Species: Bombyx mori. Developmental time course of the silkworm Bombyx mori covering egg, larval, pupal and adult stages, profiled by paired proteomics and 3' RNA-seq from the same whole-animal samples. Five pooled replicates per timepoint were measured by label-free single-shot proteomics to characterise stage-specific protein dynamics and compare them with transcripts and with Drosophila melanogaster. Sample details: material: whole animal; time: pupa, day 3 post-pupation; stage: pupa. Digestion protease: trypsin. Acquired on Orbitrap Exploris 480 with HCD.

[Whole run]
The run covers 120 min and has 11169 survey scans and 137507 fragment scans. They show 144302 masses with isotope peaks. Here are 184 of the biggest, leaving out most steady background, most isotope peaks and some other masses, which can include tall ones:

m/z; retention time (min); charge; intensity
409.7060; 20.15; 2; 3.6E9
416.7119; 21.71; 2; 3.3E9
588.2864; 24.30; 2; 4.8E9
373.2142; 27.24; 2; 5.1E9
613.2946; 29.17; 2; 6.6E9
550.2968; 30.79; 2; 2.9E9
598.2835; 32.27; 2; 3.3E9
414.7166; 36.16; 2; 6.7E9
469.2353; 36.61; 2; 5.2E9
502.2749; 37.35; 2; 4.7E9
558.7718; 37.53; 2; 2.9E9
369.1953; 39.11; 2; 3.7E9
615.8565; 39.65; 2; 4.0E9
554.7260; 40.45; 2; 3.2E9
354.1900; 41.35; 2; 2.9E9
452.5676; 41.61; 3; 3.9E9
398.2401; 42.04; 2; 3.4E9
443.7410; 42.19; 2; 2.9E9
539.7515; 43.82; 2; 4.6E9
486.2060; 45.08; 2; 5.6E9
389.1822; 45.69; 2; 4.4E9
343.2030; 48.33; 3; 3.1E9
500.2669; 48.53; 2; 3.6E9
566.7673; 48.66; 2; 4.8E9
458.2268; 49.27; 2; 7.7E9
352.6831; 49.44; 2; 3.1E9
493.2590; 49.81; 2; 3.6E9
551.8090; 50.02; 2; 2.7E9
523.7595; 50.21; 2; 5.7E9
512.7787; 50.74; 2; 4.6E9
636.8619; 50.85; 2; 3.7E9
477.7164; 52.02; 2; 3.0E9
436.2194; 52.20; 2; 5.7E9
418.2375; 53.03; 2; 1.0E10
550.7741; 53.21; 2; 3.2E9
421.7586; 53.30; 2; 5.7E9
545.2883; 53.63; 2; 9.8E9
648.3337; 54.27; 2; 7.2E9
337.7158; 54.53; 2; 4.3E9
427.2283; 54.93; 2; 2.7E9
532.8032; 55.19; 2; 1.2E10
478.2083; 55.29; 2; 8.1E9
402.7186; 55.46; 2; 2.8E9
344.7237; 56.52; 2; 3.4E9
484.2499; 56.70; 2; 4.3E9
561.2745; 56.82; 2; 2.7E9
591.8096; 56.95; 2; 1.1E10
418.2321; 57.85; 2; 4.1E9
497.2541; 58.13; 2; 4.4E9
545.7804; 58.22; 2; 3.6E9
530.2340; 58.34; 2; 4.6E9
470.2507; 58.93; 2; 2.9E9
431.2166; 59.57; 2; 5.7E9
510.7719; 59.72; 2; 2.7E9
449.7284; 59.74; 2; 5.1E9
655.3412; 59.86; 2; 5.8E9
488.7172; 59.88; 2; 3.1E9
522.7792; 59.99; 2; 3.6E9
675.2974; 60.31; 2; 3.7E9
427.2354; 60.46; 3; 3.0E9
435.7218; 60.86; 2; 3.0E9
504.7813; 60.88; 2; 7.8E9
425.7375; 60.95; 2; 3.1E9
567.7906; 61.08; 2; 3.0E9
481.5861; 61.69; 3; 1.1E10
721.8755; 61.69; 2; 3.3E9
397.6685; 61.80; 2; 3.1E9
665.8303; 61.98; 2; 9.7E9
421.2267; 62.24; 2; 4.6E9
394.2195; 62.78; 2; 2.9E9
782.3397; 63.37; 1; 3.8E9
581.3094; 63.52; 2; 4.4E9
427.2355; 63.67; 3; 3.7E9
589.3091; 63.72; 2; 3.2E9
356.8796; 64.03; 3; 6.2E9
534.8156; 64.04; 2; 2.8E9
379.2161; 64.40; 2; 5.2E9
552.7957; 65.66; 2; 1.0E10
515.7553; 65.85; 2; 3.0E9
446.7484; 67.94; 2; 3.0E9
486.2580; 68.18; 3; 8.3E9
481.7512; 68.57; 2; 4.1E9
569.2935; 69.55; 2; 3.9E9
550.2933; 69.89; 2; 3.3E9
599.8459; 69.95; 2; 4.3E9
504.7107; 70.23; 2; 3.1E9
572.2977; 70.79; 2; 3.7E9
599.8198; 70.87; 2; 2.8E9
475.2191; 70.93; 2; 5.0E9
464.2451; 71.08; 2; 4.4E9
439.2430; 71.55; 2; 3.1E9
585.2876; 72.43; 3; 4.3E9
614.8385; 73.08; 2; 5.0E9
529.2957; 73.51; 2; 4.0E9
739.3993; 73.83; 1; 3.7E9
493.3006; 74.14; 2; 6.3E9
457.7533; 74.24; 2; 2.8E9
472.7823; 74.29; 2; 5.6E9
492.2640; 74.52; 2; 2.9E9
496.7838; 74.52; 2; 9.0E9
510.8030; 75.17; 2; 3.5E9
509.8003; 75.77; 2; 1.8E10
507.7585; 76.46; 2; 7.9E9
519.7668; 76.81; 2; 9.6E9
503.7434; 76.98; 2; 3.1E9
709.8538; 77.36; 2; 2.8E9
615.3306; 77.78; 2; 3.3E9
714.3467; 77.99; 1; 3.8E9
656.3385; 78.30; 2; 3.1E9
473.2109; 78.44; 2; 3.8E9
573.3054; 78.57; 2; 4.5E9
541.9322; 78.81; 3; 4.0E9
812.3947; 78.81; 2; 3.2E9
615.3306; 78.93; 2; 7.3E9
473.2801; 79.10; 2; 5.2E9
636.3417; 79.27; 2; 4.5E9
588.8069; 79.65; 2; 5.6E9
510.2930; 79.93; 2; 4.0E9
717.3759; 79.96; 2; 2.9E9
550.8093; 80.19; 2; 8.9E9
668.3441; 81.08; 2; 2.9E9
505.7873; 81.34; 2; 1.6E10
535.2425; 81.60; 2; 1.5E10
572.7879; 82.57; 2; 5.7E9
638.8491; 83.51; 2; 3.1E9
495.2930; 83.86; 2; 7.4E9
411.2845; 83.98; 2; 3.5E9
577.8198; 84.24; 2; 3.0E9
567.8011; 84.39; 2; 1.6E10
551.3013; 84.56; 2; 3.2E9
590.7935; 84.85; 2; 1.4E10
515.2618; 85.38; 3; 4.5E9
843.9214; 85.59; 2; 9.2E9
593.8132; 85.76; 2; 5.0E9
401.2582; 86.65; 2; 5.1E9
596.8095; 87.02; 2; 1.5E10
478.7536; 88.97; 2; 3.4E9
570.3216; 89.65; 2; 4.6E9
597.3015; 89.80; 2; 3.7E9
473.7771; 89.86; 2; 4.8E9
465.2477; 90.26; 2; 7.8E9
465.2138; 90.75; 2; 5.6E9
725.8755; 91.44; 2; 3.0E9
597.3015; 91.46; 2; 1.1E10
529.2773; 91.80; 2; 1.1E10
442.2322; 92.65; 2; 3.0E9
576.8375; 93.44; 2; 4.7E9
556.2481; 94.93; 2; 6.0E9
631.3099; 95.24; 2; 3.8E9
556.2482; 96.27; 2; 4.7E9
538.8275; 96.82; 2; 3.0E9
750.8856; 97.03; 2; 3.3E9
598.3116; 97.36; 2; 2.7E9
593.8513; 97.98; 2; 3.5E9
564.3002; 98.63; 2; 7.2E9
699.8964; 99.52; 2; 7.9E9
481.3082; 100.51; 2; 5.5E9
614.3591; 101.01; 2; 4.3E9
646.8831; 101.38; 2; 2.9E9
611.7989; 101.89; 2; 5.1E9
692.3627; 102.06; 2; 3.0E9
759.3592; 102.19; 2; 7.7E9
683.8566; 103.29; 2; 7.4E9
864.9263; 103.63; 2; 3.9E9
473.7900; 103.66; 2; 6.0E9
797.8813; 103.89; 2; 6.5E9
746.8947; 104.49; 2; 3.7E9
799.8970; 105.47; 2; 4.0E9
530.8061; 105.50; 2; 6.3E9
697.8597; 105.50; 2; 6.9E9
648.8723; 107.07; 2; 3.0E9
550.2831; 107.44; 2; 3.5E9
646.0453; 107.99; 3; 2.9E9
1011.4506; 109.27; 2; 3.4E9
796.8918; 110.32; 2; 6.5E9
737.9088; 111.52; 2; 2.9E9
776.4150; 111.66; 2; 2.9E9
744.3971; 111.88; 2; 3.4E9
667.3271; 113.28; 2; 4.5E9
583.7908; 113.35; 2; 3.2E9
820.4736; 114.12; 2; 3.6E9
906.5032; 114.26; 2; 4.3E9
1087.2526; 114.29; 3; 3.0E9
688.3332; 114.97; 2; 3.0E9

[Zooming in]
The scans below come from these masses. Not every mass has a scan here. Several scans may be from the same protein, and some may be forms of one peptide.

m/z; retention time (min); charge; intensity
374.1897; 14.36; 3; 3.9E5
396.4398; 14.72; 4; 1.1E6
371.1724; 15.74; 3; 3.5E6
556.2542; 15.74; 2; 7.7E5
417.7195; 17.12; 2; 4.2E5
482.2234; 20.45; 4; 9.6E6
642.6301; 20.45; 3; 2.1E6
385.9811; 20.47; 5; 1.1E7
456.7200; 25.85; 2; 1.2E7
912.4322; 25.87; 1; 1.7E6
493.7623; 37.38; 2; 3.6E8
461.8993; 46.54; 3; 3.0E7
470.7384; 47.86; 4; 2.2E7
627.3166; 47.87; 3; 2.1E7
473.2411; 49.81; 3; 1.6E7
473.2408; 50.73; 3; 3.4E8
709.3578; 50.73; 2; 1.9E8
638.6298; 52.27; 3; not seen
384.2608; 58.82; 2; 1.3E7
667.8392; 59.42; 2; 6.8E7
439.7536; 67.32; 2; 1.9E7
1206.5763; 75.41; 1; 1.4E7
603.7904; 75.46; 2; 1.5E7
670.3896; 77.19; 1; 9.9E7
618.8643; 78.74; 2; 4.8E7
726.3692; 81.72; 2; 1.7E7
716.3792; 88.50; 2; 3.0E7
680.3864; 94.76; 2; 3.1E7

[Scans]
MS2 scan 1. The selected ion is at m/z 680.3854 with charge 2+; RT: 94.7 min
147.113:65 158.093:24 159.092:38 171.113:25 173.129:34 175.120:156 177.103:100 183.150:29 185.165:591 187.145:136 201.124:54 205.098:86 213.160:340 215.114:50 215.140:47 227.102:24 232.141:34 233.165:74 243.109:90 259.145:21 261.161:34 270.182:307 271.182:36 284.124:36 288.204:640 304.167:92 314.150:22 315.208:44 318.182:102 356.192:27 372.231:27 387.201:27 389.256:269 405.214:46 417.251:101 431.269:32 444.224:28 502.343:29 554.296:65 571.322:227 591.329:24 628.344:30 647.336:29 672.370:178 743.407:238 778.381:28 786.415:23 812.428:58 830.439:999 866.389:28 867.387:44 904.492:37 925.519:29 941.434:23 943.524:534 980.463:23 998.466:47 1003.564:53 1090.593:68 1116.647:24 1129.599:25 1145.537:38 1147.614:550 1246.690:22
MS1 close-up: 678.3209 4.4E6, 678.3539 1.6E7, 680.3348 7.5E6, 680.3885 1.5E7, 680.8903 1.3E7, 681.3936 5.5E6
Ions assigned:
830.44	y(8)
288.20	y(2)
185.17	a(2)
1147.61	y(11)
943.52	y(9)
213.16	b(2)
270.18	b(3)
389.26	a(4)
743.41	y(7)
571.32	y(5)
672.37	y(6)
175.12	y(1)
318.18	internal GFI
417.25	b(4)
177.10	internal GF-CO
304.17	internal VGF
205.10	internal GF
233.17	internal FI-CO
1090.59	y(10)
554.30	y(5)-NH3
812.43	y(8)-H2O
201.12	internal IS
405.21	internal GFIS
284.12	internal PAD
261.16	internal FI
173.13	internal IS-CO
925.52	y(9)-H2O
1129.60	y(11)-H2O
158.09	y(1)-NH3
1246.69	y(12)
Candidates: {"LVGFISATPADLR": "99%"}
Source protein: Glycylpeptide N-tetradecanoyltransferase (101735807, A0A8R2AJZ5)

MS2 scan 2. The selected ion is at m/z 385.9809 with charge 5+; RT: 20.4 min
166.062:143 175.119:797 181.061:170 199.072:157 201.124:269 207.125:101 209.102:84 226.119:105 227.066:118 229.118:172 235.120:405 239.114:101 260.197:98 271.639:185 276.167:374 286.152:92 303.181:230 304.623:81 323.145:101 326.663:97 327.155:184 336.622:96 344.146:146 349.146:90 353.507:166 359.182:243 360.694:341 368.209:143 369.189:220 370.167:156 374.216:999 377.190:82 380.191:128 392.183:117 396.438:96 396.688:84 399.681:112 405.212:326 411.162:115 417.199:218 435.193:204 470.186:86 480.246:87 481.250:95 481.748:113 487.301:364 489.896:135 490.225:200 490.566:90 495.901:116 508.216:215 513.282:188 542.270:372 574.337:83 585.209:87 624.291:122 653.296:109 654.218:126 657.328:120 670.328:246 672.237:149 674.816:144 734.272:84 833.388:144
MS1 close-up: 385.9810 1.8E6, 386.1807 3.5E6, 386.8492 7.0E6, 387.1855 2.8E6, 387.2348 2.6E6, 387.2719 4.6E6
Ions assigned:
175.12	y(1)
276.17	y(2)
542.27	y(4)
405.21	y(3)
201.12	a(2)
670.33	y(5)
359.18	y(8)+++
417.20	y(6)++
508.22	internal PHTGD
271.64	y(4)++
327.16	y(5)-NH3++
229.12	b(2)
344.15	b(3)
833.39	y(6)
674.82	y(11)++
624.29	y(10)++
495.90	y(12)+++
411.16	internal HTGD
481.75	y(7)++ M+1
653.30	y(5)-NH3
326.66	y(5)-H2O++
481.25	y(7)++
Candidates: {"VEDPHTGDNKYQHETR": "99%"}
Source protein: Putative cuticle protein (BmorCPR111, C0H6V3)
Probable co-eluting peptide: AHNM(ox)DSLAQR [z=3] - b(2) 209.10, y(2) 303.18, b(3) 323.15, y(3) 374.22, b(4) 470.19, y(4) 487.30, b(5) 585.21

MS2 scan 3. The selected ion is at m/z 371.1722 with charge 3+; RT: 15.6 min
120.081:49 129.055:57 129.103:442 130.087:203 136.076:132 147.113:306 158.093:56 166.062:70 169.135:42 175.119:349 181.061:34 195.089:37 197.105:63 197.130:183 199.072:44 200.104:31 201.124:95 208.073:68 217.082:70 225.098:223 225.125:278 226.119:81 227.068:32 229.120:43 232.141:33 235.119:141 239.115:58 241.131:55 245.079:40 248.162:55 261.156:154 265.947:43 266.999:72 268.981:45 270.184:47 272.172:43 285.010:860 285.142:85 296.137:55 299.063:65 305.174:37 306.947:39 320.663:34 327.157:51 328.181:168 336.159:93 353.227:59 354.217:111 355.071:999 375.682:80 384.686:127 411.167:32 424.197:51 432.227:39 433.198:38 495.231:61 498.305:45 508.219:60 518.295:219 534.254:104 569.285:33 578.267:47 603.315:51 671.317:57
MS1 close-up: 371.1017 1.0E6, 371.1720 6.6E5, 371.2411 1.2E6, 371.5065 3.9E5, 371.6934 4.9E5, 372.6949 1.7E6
Ions assigned:
129.10	y(1)-H2O
147.11	y(1)
130.09	y(1)-NH3
261.16	y(2)
384.69	y(7)++
534.25	y(5)
201.12	a(2)
336.16	y(6)++
375.68	y(7)-H2O++
671.32	y(6)
327.16	y(6)-H2O++
578.27	b(5)
229.12	b(2)
433.20	y(4)
Candidates: {"VEDPHTGDNK": "99%"}
Source protein: Putative cuticle protein (BmorCPR111, C0H6V3)

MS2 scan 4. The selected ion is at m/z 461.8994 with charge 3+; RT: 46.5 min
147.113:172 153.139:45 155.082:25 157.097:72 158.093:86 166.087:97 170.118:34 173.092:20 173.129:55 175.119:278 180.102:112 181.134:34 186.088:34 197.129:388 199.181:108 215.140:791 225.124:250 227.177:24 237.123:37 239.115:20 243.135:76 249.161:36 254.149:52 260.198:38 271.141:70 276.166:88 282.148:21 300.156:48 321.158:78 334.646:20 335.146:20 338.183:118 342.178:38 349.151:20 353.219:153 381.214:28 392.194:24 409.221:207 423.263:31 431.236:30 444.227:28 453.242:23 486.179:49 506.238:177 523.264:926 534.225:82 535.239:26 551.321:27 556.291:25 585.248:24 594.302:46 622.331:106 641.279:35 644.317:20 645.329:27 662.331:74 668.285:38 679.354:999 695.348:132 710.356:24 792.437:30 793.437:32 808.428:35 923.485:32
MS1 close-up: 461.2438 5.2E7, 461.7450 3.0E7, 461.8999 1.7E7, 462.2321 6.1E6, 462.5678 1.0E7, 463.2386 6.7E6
Ions assigned: none
Candidates: unassigned
Seems to contain ions of: ELGVNAYR [z=2] - y(1) 175.12, b(2) 243.14, b(3) 300.16, y(2) 338.18, y(3) 409.22, y(4) 523.26, y(5) 622.33, y(6) 679.35, y(7) 792.44

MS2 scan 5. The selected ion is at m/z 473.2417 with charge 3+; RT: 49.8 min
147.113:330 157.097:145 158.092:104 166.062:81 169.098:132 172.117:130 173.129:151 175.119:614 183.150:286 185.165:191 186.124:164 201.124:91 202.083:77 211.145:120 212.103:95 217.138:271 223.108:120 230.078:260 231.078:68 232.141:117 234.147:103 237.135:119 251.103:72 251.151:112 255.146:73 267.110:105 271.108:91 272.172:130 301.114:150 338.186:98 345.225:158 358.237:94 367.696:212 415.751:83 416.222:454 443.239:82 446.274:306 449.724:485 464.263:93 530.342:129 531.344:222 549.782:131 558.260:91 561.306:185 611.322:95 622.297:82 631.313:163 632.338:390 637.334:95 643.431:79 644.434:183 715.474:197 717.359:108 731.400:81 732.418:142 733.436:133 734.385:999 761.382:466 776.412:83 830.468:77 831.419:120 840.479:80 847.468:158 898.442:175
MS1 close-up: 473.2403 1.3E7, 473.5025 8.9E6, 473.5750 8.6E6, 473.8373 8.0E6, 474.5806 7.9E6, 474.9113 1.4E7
Ions assigned:
175.12	y(1)
449.72	y(8)++
761.38	y(7)
632.34	y(6)
446.27	y(4)
561.31	y(5)
898.44	y(8)
186.12	y(3)-H2O++
631.31	y(11)++
157.10	b(2)
549.78	y(10)++
158.09	y(1)-NH3
338.19	internal SLH
622.30	b(12)++
Candidates: {"GVYSLHEADGTIR": "99%"}
Source protein: Putative cuticle protein (BmorCPR111, C0H6V3)

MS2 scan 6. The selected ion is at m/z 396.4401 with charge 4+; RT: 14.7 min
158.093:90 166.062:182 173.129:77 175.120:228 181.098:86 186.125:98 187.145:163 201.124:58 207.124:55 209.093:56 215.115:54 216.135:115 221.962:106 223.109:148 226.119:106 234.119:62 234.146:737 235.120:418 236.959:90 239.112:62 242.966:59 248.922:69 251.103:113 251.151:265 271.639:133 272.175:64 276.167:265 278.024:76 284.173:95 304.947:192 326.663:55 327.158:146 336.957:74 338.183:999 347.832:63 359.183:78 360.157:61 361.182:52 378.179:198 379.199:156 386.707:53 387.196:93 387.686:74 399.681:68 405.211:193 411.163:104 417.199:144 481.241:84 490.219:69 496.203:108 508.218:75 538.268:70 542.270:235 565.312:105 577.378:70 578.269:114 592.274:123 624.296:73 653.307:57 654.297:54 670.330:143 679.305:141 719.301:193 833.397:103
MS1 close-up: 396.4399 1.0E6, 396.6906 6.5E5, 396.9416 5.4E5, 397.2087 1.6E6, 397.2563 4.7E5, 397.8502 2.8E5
Compared with scan 2, the neutral mass is about 343.14 Da lighter. The peaks in common include scan 2's y(3), y(4), y(4)++, y(5), y(6), y(6)++, y(8)+++ and y(10)++.
Ions assigned:
235.12	b(2)
276.17	y(2)
542.27	y(4)
175.12	y(1)
405.21	y(3)
327.16	y(5)-NH3++
417.20	y(6)++
670.33	y(5)
271.64	y(4)++
411.16	internal HTGD
833.40	y(6)
387.20	y(3)-H2O
158.09	y(1)-NH3
359.18	y(8)+++
508.22	b(5)
624.30	y(10)++
538.27	y(8)++
347.83	b(9)+++
653.31	y(5)-NH3
207.12	a(2)
326.66	y(5)-H2O++
654.30	b(11)++
Candidates: {"PHTGDNKYQHETR": "99%"}
Source protein: Putative cuticle protein (BmorCPR111, C0H6V3)

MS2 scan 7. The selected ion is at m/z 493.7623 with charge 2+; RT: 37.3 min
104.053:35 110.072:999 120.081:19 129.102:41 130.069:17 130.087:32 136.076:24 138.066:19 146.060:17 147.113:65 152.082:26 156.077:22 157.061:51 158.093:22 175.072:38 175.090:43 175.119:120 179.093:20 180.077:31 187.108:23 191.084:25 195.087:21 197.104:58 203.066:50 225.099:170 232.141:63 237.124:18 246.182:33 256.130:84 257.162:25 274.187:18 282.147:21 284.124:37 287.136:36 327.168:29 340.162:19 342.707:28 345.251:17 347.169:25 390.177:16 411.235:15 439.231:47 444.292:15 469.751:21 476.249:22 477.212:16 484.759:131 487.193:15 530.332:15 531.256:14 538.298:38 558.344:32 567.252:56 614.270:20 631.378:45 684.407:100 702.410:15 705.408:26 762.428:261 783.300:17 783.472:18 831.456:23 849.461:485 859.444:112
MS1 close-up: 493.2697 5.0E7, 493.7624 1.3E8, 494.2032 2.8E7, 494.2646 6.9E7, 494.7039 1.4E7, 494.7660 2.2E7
Ions assigned:
110.07	immonium H
849.46	y(8)
762.43	y(7)
225.10	b(2)
484.76	prec-H2O++
175.12	y(1)
197.10	a(2)
705.41	y(6)
257.16	y(2)-NH3
831.46	y(8)-H2O
158.09	y(1)-NH3
614.27	b(6)
120.08	immonium F
274.19	y(2)
390.18	internal GFNA
444.29	y(4)
Candidates: {"HSGFNAVVR": "99%"}
Source protein: a variant or close relative of Putative cuticle protein (BmorCPR111, C0H6V3)

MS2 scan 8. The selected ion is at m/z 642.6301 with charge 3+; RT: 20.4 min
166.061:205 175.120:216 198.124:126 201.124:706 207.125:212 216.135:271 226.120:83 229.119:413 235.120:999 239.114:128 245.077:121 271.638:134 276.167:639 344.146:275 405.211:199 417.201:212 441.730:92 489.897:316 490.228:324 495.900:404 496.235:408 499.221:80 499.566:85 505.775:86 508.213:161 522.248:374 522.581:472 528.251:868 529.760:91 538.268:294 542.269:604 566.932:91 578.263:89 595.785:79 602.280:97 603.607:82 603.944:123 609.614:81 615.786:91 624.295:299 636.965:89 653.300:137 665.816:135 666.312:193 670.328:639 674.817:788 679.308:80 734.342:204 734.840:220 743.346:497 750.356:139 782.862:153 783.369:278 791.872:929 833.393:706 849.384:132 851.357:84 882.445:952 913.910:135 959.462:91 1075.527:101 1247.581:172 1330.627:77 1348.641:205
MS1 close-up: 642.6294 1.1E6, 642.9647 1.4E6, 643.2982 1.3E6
Same neutral mass as scan 2, in a different charge state and at about the same time. Recurring here: that scan's y(3), y(4), y(4)++, y(5), y(6), y(6)++, y(10)++ and y(11)++.
Ions assigned:
235.12	internal PH
791.87	y(13)++
528.25	y(13)+++
674.82	y(11)++
201.12	a(2)
833.39	y(6)
670.33	y(5)
276.17	y(2)
542.27	y(4)
743.35	y(12)++
229.12	b(2)
624.30	y(10)++
538.27	y(8)++
783.37	y(13)-NH3++
344.15	b(3)
734.84	y(12)-NH3++
175.12	y(1)
207.13	internal PH-CO
417.20	y(6)++
1348.64	y(11)
734.34	y(12)-H2O++
405.21	y(3)
666.31	y(11)-NH3++
1247.58	y(10)
508.21	internal PHTGD
782.86	y(13)-H2O++
653.30	y(5)-NH3
913.91	y(15)++
665.82	y(11)-H2O++
271.64	y(4)++
849.38	y(14)++
239.11	internal HT
245.08	internal ED
1075.53	y(8)
529.76	y(8)-NH3++
615.79	y(10)-NH3++
578.26	b(5)
851.36	b(8)
679.31	b(6)
595.79	y(9)++
1330.63	y(11)-H2O
Candidates: {"VEDPHTGDNKYQHETR": "99%"}
Source protein: Putative cuticle protein (BmorCPR111, C0H6V3)

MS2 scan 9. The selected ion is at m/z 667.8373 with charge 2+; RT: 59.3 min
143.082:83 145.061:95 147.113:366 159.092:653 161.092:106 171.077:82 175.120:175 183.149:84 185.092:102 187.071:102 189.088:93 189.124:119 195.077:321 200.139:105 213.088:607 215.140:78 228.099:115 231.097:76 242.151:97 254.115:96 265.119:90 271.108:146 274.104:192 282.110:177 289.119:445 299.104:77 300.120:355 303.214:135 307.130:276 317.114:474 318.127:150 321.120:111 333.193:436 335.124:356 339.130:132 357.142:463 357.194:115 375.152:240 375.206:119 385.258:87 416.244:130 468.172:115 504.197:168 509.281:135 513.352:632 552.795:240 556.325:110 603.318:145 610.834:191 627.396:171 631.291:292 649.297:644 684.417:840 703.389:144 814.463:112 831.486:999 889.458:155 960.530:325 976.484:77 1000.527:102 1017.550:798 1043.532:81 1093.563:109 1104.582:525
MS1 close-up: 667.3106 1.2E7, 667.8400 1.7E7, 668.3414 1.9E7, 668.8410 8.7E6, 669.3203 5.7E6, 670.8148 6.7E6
Ions assigned:
831.49	y(7)
684.42	y(6)
1017.55	y(9)
513.35	y(4)
213.09	b(2)-H2O
1104.58	y(10)
357.14	b(4)-H2O
147.11	y(1)
300.12	b(3)-H2O
960.53	y(8)
375.15	b(4)
552.80	y(10)++
274.10	internal SGE
627.40	y(5)
504.20	b(5)
318.13	b(3)
603.32	y(11)++
303.21	y(2)
509.28	y(9)++
416.24	y(7)++
814.46	y(7)-NH3
161.09	internal TS-CO
187.07	internal GE
1000.53	y(9)-NH3
145.06	internal SG
189.09	internal TS
171.08	internal TS-H2O
231.10	b(2)
Candidates: {"(ac)-STSGEFGNPLRK": "99%"}
Source protein: Ras small monomeric GTPase Rab6 (692966, Q2F5M6)

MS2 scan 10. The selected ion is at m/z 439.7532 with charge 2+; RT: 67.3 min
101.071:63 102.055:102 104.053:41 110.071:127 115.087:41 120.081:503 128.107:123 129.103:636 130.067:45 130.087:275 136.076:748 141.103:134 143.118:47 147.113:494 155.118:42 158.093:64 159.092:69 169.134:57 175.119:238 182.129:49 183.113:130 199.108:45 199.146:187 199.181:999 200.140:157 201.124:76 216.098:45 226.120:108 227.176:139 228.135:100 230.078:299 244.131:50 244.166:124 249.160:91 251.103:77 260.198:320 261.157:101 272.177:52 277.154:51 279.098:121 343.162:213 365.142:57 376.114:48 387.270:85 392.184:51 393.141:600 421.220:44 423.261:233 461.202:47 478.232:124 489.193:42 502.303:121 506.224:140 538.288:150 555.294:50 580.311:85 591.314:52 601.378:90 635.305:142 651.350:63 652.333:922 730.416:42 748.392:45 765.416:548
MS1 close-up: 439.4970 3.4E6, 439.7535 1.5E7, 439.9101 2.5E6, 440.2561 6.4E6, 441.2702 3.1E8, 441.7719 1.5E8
Ions assigned:
199.18	a(2)
652.33	y(5)
136.08	immonium Y
129.10	y(1)-H2O
393.14	internal NDY
765.42	y(6)
147.11	y(1)
260.20	y(2)
230.08	internal ND
130.09	y(1)-NH3
423.26	y(3)
343.16	internal LND
200.14	internal LN-CO
538.29	y(4)
635.31	y(5)-NH3
506.22	internal LNDY
227.18	b(2)
279.10	internal DY
228.14	internal LN
249.16	internal YL-CO
251.10	internal DY-CO
277.15	internal YL
392.18	internal DYL
748.39	y(6)-NH3
Candidates: {"LLNDYLK": "98%"}
Source protein: Glycylpeptide N-tetradecanoyltransferase (101735807, A0A8R2AJZ5)

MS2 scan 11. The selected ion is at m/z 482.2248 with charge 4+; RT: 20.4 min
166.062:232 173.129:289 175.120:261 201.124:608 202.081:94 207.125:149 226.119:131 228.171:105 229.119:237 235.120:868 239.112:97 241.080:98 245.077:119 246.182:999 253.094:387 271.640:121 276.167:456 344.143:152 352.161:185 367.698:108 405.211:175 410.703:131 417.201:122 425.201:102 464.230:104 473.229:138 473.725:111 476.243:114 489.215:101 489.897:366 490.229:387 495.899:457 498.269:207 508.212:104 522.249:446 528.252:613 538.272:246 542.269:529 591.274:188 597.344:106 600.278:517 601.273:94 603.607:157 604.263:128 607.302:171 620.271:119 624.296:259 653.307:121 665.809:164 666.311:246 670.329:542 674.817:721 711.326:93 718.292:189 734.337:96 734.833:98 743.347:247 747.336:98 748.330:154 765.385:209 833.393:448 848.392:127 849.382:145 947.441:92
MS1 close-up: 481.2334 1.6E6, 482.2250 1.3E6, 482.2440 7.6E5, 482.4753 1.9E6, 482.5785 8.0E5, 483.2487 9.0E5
The same neutral mass as scan 8, at another charge and at about the same time. Recurring here: scan 8's y(6), y(6)++, y(8)++, y(10)++, y(11)++, y(12)++, y(13)+++ and y(14)++.
Ions assigned:
235.12	internal PH
674.82	y(11)++
528.25	y(13)+++
201.12	a(2)
670.33	y(5)
542.27	y(4)
495.90	y(12)+++
276.17	y(2)
833.39	y(6)
175.12	y(1)
624.30	y(10)++
743.35	y(12)++
538.27	y(8)++
666.31	y(11)-NH3++
229.12	b(2)
405.21	y(3)
665.81	y(11)-H2O++
344.14	b(3)
207.13	internal PH-CO
849.38	y(14)++
417.20	y(6)++
271.64	y(4)++
653.31	y(5)-NH3
620.27	b(11)-NH3++
245.08	internal ED
425.20	y(14)++++
734.83	y(12)-NH3++
734.34	y(12)-H2O++
Candidates: {"VEDPHTGDNKYQHETR": "99%"}
Source protein: Putative cuticle protein (BmorCPR111, C0H6V3)

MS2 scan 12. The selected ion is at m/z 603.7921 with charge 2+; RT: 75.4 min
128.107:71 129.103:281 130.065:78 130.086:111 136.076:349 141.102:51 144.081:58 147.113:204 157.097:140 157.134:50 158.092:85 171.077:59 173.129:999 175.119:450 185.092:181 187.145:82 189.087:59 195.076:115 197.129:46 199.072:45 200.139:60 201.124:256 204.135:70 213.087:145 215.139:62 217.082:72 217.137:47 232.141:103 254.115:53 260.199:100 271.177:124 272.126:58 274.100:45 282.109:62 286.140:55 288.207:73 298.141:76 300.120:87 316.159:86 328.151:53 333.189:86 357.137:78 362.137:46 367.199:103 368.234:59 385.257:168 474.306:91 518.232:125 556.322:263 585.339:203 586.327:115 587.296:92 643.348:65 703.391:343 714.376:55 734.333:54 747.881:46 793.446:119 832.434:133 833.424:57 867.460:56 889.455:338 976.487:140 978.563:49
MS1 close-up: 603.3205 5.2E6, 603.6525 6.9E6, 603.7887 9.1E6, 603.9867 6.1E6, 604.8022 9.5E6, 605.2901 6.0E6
Relative to scan 9, this peptide measures about 128.09 Da lighter. Moved by the same mass: that scan's y(2) to 175.12 (y(1) here), y(4) to 385.26 (y(3) here), y(6) to 556.32 (y(5) here), y(7) to 703.39 (y(6) here), y(8) to 832.43 (y(7) here).
Ions assigned:
175.12	y(1)
703.39	y(6)
889.46	y(8)
556.32	y(5)
385.26	y(3)
213.09	b(2)-H2O
976.49	y(9)
832.43	y(7)
271.18	y(2)-NH3
300.12	b(3)-H2O
158.09	y(1)-NH3
357.14	b(4)-H2O
288.21	y(2)
368.23	y(3)-NH3
Candidates: {"(ac)-STSGEFGNPLR": "99%"}
Source protein: Ras small monomeric GTPase Rab6 (692966, Q2F5M6)

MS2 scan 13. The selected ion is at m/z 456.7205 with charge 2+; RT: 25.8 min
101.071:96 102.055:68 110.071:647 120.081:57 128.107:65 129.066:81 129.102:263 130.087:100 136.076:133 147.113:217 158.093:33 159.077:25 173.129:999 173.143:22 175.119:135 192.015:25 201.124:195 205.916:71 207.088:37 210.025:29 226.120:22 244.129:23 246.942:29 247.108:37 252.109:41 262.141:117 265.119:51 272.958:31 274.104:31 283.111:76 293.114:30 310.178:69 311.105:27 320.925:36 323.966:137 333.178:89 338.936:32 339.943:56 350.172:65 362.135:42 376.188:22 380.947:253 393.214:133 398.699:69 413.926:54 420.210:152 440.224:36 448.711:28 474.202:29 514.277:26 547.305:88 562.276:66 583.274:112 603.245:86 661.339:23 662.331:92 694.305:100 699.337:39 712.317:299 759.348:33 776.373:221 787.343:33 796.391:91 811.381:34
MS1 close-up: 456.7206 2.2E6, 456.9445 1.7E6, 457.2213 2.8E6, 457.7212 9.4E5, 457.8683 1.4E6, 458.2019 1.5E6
Ions assigned:
173.13	a(2)
712.32	y(6)
129.10	y(1)-H2O
147.11	y(1)
201.12	b(2)
420.21	y(4)
136.08	immonium Y
262.14	y(2)
583.27	y(5)
694.31	y(6)-H2O
130.09	y(1)-NH3
333.18	y(3)
102.06	immonium E
811.38	y(7)
274.10	internal SAD
244.13	y(2)-H2O
Candidates: {"TVEYSADK": "99%"}
Source protein: a variant or close relative of Putative cuticle protein (BmorCPR111, C0H6V3)

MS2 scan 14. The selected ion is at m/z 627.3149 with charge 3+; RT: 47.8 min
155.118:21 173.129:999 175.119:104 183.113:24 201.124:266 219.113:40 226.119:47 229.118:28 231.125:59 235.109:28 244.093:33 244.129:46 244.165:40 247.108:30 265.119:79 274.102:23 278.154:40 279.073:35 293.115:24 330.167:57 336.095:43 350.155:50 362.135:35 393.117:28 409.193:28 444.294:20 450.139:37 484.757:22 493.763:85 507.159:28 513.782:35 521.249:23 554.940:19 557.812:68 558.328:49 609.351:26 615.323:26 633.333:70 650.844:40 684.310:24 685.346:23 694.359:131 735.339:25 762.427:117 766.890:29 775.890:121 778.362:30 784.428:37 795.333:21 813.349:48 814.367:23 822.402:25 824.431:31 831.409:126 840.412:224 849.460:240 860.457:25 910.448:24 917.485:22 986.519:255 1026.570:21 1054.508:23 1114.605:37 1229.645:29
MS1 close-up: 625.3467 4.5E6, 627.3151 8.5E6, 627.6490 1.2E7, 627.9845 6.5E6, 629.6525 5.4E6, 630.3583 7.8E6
Relative to scan 7, this peptide measures about 893.41 Da heavier. Recurring here: that scan's y(1), y(4), y(7) and y(8).
Ions assigned:
173.13	a(2)
201.12	b(2)
986.52	y(9)
849.46	y(8)
840.41	y(15)++
694.36	y(13)++
831.41	y(15)-H2O++
775.89	y(14)++
762.43	y(7)
175.12	y(1)
493.76	y(9)++
265.12	internal EY-CO
557.81	y(10)++
330.17	b(3)
244.13	internal DK
650.84	y(12)++
1114.61	y(10)
766.89	y(14)-H2O++
1229.65	y(11)
229.12	internal VE
615.32	y(11)++
293.12	internal EY
183.11	b(2)-H2O
274.10	internal SAD
484.76	y(9)-H2O++
444.29	y(4)
Candidates: {"TVEYSADKHSGFNAVVR": "99%"}
Source protein: a variant or close relative of Putative cuticle protein (BmorCPR111, C0H6V3)

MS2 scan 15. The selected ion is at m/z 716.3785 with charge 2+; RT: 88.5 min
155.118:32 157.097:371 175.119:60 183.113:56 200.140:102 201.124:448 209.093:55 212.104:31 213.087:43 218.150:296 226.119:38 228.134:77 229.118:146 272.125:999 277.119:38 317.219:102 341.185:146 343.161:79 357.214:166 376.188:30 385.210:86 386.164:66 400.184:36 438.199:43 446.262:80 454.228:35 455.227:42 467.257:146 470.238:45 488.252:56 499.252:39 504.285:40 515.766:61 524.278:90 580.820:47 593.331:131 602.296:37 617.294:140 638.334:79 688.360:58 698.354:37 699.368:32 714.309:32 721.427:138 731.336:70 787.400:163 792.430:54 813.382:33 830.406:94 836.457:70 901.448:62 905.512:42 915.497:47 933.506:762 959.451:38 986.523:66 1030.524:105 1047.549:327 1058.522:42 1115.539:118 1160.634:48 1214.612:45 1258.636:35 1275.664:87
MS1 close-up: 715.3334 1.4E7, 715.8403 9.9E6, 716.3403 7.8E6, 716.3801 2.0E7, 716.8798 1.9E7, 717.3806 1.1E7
Ions assigned: none
Candidates: unidentified

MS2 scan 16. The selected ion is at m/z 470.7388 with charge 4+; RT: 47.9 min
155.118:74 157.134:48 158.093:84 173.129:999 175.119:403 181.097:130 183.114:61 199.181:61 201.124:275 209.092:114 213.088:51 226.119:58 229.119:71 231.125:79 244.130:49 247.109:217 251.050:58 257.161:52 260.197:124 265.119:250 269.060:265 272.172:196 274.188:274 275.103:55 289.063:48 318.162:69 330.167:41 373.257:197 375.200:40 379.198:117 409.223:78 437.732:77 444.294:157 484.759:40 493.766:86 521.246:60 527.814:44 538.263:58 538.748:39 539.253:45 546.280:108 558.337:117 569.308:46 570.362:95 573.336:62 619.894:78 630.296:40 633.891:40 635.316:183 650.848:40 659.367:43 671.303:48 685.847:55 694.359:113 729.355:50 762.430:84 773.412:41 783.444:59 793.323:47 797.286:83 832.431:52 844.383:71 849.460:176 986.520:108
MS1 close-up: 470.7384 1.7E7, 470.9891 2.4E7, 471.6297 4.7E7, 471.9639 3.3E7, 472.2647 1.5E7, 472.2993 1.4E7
The same neutral mass as scan 14, in a different charge state and at about the same time. Recurring here: that scan's y(1), y(4), y(7), y(8), y(9), y(9)++, y(12)++ and y(13)++.
Ions assigned:
173.13	a(2)
175.12	y(1)
201.12	b(2)
274.19	y(2)
373.26	y(3)
849.46	y(8)
444.29	y(4)
558.34	y(5)
694.36	y(13)++
986.52	y(9)
493.77	y(9)++
158.09	y(1)-NH3
762.43	y(7)
229.12	internal VE
183.11	b(2)-H2O
685.85	y(13)-NH3++
257.16	y(2)-NH3
832.43	y(8)-NH3
244.13	internal DK
330.17	b(3)
484.76	y(9)-H2O++
650.85	y(12)++
Candidates: {"TVEYSADKHSGFNAVVR": "99%"}
Source protein: a variant or close relative of Putative cuticle protein (BmorCPR111, C0H6V3)

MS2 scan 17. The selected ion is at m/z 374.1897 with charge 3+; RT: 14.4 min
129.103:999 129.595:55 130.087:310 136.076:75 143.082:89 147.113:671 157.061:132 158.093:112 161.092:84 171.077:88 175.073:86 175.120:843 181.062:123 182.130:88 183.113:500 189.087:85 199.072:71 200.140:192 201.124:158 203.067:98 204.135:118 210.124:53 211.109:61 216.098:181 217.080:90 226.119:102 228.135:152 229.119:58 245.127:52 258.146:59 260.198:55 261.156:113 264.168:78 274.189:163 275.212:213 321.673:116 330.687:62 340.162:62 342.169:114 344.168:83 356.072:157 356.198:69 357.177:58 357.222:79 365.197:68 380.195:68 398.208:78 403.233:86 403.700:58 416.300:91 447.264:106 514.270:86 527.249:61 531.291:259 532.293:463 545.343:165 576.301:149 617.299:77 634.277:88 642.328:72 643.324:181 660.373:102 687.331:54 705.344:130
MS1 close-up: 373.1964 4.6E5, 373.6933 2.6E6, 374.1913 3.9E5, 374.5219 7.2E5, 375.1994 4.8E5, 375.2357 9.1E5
Ions assigned:
129.10	y(1)-H2O
147.11	y(1)
130.09	y(1)-NH3
275.21	y(2)
200.14	a(2)
228.14	b(2)
576.30	y(5)
705.34	y(6)
344.17	y(6)-H2O++
398.21	b(4)-H2O
527.25	b(5)-H2O
211.11	b(2)-NH3
403.70	y(7)++
129.60	y(2)-NH3++
687.33	y(6)-H2O
210.12	b(2)-H2O
Candidates: {"QVSTEEGDKK": "99%"}
Source protein: Ras small monomeric GTPase Rab6 (692966, Q2F5M6)

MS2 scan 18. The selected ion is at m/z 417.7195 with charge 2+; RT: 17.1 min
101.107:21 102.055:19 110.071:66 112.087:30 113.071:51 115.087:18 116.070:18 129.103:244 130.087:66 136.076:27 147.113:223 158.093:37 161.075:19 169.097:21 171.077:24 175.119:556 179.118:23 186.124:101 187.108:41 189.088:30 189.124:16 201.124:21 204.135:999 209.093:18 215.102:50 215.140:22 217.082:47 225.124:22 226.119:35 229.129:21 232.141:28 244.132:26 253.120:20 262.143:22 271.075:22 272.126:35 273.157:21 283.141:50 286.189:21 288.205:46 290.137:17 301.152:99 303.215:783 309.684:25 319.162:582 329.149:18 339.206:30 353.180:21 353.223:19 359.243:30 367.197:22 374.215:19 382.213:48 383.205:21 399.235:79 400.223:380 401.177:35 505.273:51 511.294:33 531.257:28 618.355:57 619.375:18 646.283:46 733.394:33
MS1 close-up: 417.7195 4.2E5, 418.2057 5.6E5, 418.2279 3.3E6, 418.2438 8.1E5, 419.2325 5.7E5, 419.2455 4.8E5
Ions assigned:
303.22	y(2)
175.12	y(1)
618.36	y(5)
505.27	y(4)
217.08	b(2)
158.09	y(1)-NH3
733.39	y(6)
112.09	immonium R-NH3
189.09	a(2)
244.13	y(4)-H2O++
309.68	y(5)++
367.20	y(6)++
286.19	y(2)-NH3
101.11	immonium K
Candidates: {"TDLSDKR": "95%"}
Source protein: Ras small monomeric GTPase Rab6 (692966, Q2F5M6)

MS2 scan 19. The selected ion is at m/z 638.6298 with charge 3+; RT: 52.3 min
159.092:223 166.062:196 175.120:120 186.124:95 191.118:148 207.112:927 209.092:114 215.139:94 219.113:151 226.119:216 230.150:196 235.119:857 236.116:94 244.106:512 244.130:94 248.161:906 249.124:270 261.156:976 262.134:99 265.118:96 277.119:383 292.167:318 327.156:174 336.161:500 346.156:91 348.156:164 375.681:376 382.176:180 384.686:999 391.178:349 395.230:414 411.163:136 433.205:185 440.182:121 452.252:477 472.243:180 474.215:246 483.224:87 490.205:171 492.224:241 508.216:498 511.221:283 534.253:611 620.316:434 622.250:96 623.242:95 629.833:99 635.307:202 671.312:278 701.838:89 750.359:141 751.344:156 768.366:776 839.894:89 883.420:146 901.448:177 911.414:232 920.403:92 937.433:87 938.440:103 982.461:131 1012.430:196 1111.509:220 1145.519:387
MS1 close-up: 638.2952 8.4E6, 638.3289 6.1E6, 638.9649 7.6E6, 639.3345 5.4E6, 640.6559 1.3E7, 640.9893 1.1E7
Ions assigned:
384.69	y(7)++
261.16	y(2)
207.11	a(2)
235.12	internal PH
768.37	y(7)
534.25	y(5)
336.16	y(6)++
508.22	internal PHTGD
1145.52	b(9)
277.12	internal FE
375.68	y(7)-H2O++
292.17	internal YK
511.22	b(4)
671.31	y(6)
249.12	internal FE-CO
1111.51	y(10)
1012.43	y(9)
433.21	y(4)
382.18	b(3)
472.24	internal KVED
901.45	b(7)
327.16	y(6)-H2O++
348.16	internal AFE
751.34	y(7)-NH3
219.11	internal AF
191.12	internal AF-CO
750.36	y(7)-H2O
411.16	internal HTGD
440.18	internal FEY
244.13	y(2)-NH3
701.84	y(12)++
839.89	y(14)++
483.22	a(4)
Candidates: {"YAFEYKVEDPHTGDNK isolated at M+1": "99%"}
Source protein: Putative cuticle protein (BmorCPR111, C0H6V3)

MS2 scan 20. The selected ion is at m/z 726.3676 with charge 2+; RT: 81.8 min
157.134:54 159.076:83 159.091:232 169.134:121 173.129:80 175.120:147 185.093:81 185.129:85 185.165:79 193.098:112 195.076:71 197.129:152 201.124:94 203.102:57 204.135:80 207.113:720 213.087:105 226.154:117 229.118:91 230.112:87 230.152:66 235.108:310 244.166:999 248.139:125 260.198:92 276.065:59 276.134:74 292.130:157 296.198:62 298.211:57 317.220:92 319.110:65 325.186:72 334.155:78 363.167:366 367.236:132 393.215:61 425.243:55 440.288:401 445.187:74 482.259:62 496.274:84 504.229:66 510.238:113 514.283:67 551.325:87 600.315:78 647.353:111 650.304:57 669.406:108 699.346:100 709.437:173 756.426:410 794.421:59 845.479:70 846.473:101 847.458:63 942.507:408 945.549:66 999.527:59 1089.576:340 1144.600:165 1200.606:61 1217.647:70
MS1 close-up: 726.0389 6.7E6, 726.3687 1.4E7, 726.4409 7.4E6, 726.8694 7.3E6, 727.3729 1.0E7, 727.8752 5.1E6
Ions assigned:
244.17	y(2)
207.11	a(2)
756.43	y(7)
942.51	y(8)
440.29	y(4)
363.17	b(3)
1089.58	y(9)
235.11	b(2)
159.09	immonium W
292.13	internal YQ
197.13	internal PV
248.14	internal QF-CO
169.13	internal PV-CO
226.15	y(2)-H2O
510.24	b(4)
551.33	y(5)-NH3
600.32	y(10)-H2O++
334.16	internal FW
276.13	internal QF
325.19	internal QPV
1200.61	y(10)-NH3
Candidates: {"AYQFWSTQPVPK": "99%"}
Source protein: Glycylpeptide N-tetradecanoyltransferase (101735807, A0A8R2AJZ5)

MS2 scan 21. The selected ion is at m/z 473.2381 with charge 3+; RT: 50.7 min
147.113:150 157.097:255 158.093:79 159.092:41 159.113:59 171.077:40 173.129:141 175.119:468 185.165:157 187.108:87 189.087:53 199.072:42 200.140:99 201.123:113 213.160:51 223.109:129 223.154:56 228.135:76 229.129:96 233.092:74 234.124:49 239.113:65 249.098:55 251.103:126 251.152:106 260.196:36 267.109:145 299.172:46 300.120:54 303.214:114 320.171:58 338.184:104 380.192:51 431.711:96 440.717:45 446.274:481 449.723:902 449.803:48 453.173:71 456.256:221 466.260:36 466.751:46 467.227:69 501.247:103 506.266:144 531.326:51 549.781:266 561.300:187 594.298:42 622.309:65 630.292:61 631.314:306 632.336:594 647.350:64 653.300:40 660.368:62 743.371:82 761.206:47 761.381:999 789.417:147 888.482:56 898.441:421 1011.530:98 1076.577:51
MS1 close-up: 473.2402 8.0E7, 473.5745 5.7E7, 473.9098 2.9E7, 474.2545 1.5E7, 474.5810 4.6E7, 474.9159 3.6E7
Same precursor as scan 5. Recurring here: that scan's y(4), y(5), y(6), y(7), y(8), y(8)++, y(10)++ and y(11)++.
Ions assigned:
761.38	y(7)
449.72	y(8)++
632.34	y(6)
446.27	y(4)
175.12	y(1)
898.44	y(8)
631.31	y(11)++
549.78	y(10)++
157.10	b(2)
561.30	y(5)
267.11	internal HE
506.27	y(9)++
173.13	internal SL-CO
223.11	internal YS-CO
251.10	internal YS
201.12	internal SL
251.15	internal LH
338.18	internal SLH
501.25	internal YSLH
1011.53	y(9)
743.37	y(7)-H2O
158.09	y(1)-NH3
233.09	internal YS-H2O
453.17	internal HEAD
467.23	internal SLHE
239.11	internal HE-CO
320.17	b(6)-H2O++
223.15	internal LH-CO
249.10	internal HE-H2O
380.19	internal LHE
440.72	y(8)-H2O++
Candidates: {"GVYSLHEADGTIR": "90%"}
Source protein: Putative cuticle protein (BmorCPR111, C0H6V3)
Probable co-eluting peptide: IVESTVEELDKR [z=3] - b(2) 213.16, y(2) 303.21, y(4) 531.33, y(5) 660.37, y(6) 789.42, y(7) 888.48

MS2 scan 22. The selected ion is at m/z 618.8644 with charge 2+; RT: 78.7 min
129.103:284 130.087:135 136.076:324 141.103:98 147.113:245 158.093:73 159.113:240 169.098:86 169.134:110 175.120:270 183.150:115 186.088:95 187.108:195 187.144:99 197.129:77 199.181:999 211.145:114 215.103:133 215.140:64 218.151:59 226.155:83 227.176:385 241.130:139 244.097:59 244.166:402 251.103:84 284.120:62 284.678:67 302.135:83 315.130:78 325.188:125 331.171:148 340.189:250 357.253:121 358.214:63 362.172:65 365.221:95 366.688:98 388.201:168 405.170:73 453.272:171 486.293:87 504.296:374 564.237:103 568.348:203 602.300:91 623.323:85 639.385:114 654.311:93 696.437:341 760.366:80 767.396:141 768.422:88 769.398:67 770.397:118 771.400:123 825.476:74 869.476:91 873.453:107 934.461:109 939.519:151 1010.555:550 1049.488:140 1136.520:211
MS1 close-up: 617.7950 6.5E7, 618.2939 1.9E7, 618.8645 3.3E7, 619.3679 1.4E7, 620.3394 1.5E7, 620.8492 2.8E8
Ions assigned:
199.18	a(2)
1010.56	y(9)
244.17	y(2)
227.18	b(2)
696.44	y(6)
129.10	y(1)-H2O
340.19	internal EPI
147.11	y(1)
453.27	internal PIEL
939.52	y(8)
130.09	y(1)-NH3
357.25	y(3)
486.29	y(4)
226.16	y(2)-H2O
315.13	internal ANE
825.48	y(7)
Candidates: {"IIANEPIELPK": "99%"}
Source protein: Glycylpeptide N-tetradecanoyltransferase (101735807, A0A8R2AJZ5)

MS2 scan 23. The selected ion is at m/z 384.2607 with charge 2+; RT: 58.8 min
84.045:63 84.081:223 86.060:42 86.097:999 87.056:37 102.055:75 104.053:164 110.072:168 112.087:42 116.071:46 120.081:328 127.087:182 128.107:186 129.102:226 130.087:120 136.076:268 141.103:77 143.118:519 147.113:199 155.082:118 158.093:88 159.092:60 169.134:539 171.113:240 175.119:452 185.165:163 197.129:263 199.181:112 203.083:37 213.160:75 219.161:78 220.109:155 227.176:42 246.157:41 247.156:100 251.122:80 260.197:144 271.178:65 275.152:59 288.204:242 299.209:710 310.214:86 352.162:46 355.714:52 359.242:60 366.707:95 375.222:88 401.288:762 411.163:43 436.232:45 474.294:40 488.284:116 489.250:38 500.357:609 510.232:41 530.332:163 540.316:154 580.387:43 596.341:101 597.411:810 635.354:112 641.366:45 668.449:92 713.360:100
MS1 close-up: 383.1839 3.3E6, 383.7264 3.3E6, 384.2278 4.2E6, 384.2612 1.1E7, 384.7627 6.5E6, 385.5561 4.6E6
Ions assigned:
86.10	immonium L/I
597.41	y(5)
401.29	y(3)
299.21	y(5)++
500.36	y(4)
169.13	internal PV-CO
143.12	a(2)
175.12	y(1)
197.13	internal PV
288.20	y(2)
171.11	b(2)
185.17	internal VL-CO
199.18	internal LI-CO
668.45	y(6)
158.09	y(1)-NH3
310.21	internal PVL
213.16	internal VL
271.18	y(2)-NH3
580.39	y(5)-NH3
227.18	internal LI
112.09	immonium R-NH3
Candidates: {"VAPVLIR": "95%"}
Source protein: Glycylpeptide N-tetradecanoyltransferase (101735807, A0A8R2AJZ5)

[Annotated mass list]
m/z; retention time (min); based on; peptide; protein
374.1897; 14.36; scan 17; QVSTEEGDKK; Ras small monomeric GTPase Rab6 (Q2F5M6)
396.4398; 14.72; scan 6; PHTGDNKYQHETR; BmorCPR111
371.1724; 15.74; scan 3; VEDPHTGDNK; BmorCPR111
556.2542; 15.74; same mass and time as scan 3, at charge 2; VEDPHTGDNK; BmorCPR111
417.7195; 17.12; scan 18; TDLSDKR; Ras small monomeric GTPase Rab6 (Q2F5M6)
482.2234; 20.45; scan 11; VEDPHTGDNKYQHETR; BmorCPR111
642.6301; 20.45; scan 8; VEDPHTGDNKYQHETR; BmorCPR111
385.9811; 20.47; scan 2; VEDPHTGDNKYQHETR; BmorCPR111
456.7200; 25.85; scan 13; TVEYSADK; a variant or close relative of BmorCPR111
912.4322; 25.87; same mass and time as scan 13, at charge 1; TVEYSADK; a variant or close relative of BmorCPR111
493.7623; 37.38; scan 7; HSGFNAVVR; a variant or close relative of BmorCPR111
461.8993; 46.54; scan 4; unknown; -
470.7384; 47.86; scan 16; TVEYSADKHSGFNAVVR; a variant or close relative of BmorCPR111
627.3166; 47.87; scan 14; TVEYSADKHSGFNAVVR; a variant or close relative of BmorCPR111
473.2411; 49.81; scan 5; GVYSLHEADGTIR; BmorCPR111
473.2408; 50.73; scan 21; GVYSLHEADGTIR; BmorCPR111
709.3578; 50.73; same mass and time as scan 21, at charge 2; GVYSLHEADGTIR; BmorCPR111
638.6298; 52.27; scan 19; YAFEYKVEDPHTGDNK isolated at M+1; BmorCPR111
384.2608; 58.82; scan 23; VAPVLIR; Glycylpeptide N-tetradecanoyltransferase (A0A8R2AJZ5)
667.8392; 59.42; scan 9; (ac)-STSGEFGNPLRK; Ras small monomeric GTPase Rab6 (Q2F5M6)
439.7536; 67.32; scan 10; LLNDYLK; Glycylpeptide N-tetradecanoyltransferase (A0A8R2AJZ5)
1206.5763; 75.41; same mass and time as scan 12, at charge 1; (ac)-STSGEFGNPLR; Ras small monomeric GTPase Rab6 (Q2F5M6)
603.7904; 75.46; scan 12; (ac)-STSGEFGNPLR; Ras small monomeric GTPase Rab6 (Q2F5M6)
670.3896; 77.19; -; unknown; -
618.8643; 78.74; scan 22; IIANEPIELPK; Glycylpeptide N-tetradecanoyltransferase (A0A8R2AJZ5)
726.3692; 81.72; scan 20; AYQFWSTQPVPK; Glycylpeptide N-tetradecanoyltransferase (A0A8R2AJZ5)
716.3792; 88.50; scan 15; unknown; -
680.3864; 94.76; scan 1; LVGFISATPADLR; Glycylpeptide N-tetradecanoyltransferase (A0A8R2AJZ5)

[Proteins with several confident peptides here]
- Scans 1, 10, 20, 22 and 23: 5 peptides of Glycylpeptide N-tetradecanoyltransferase (101735807, A0A8R2AJZ5). These scans cover residues 88-99, 104-114, 196-208, 233-239 and 326-332 of its 470 residues.
- Scans 2, 3, 5, 6, 7, 8, 11, 13, 14, 16, 19 and 21: 8 peptides of Putative cuticle protein (BmorCPR111, C0H6V3) or of its close relatives.
- Scans 9, 12, 17 and 18: 4 peptides of Ras small monomeric GTPase Rab6 (692966, Q2F5M6). These scans cover residues 2-13 and 128-144 of its 209 residues.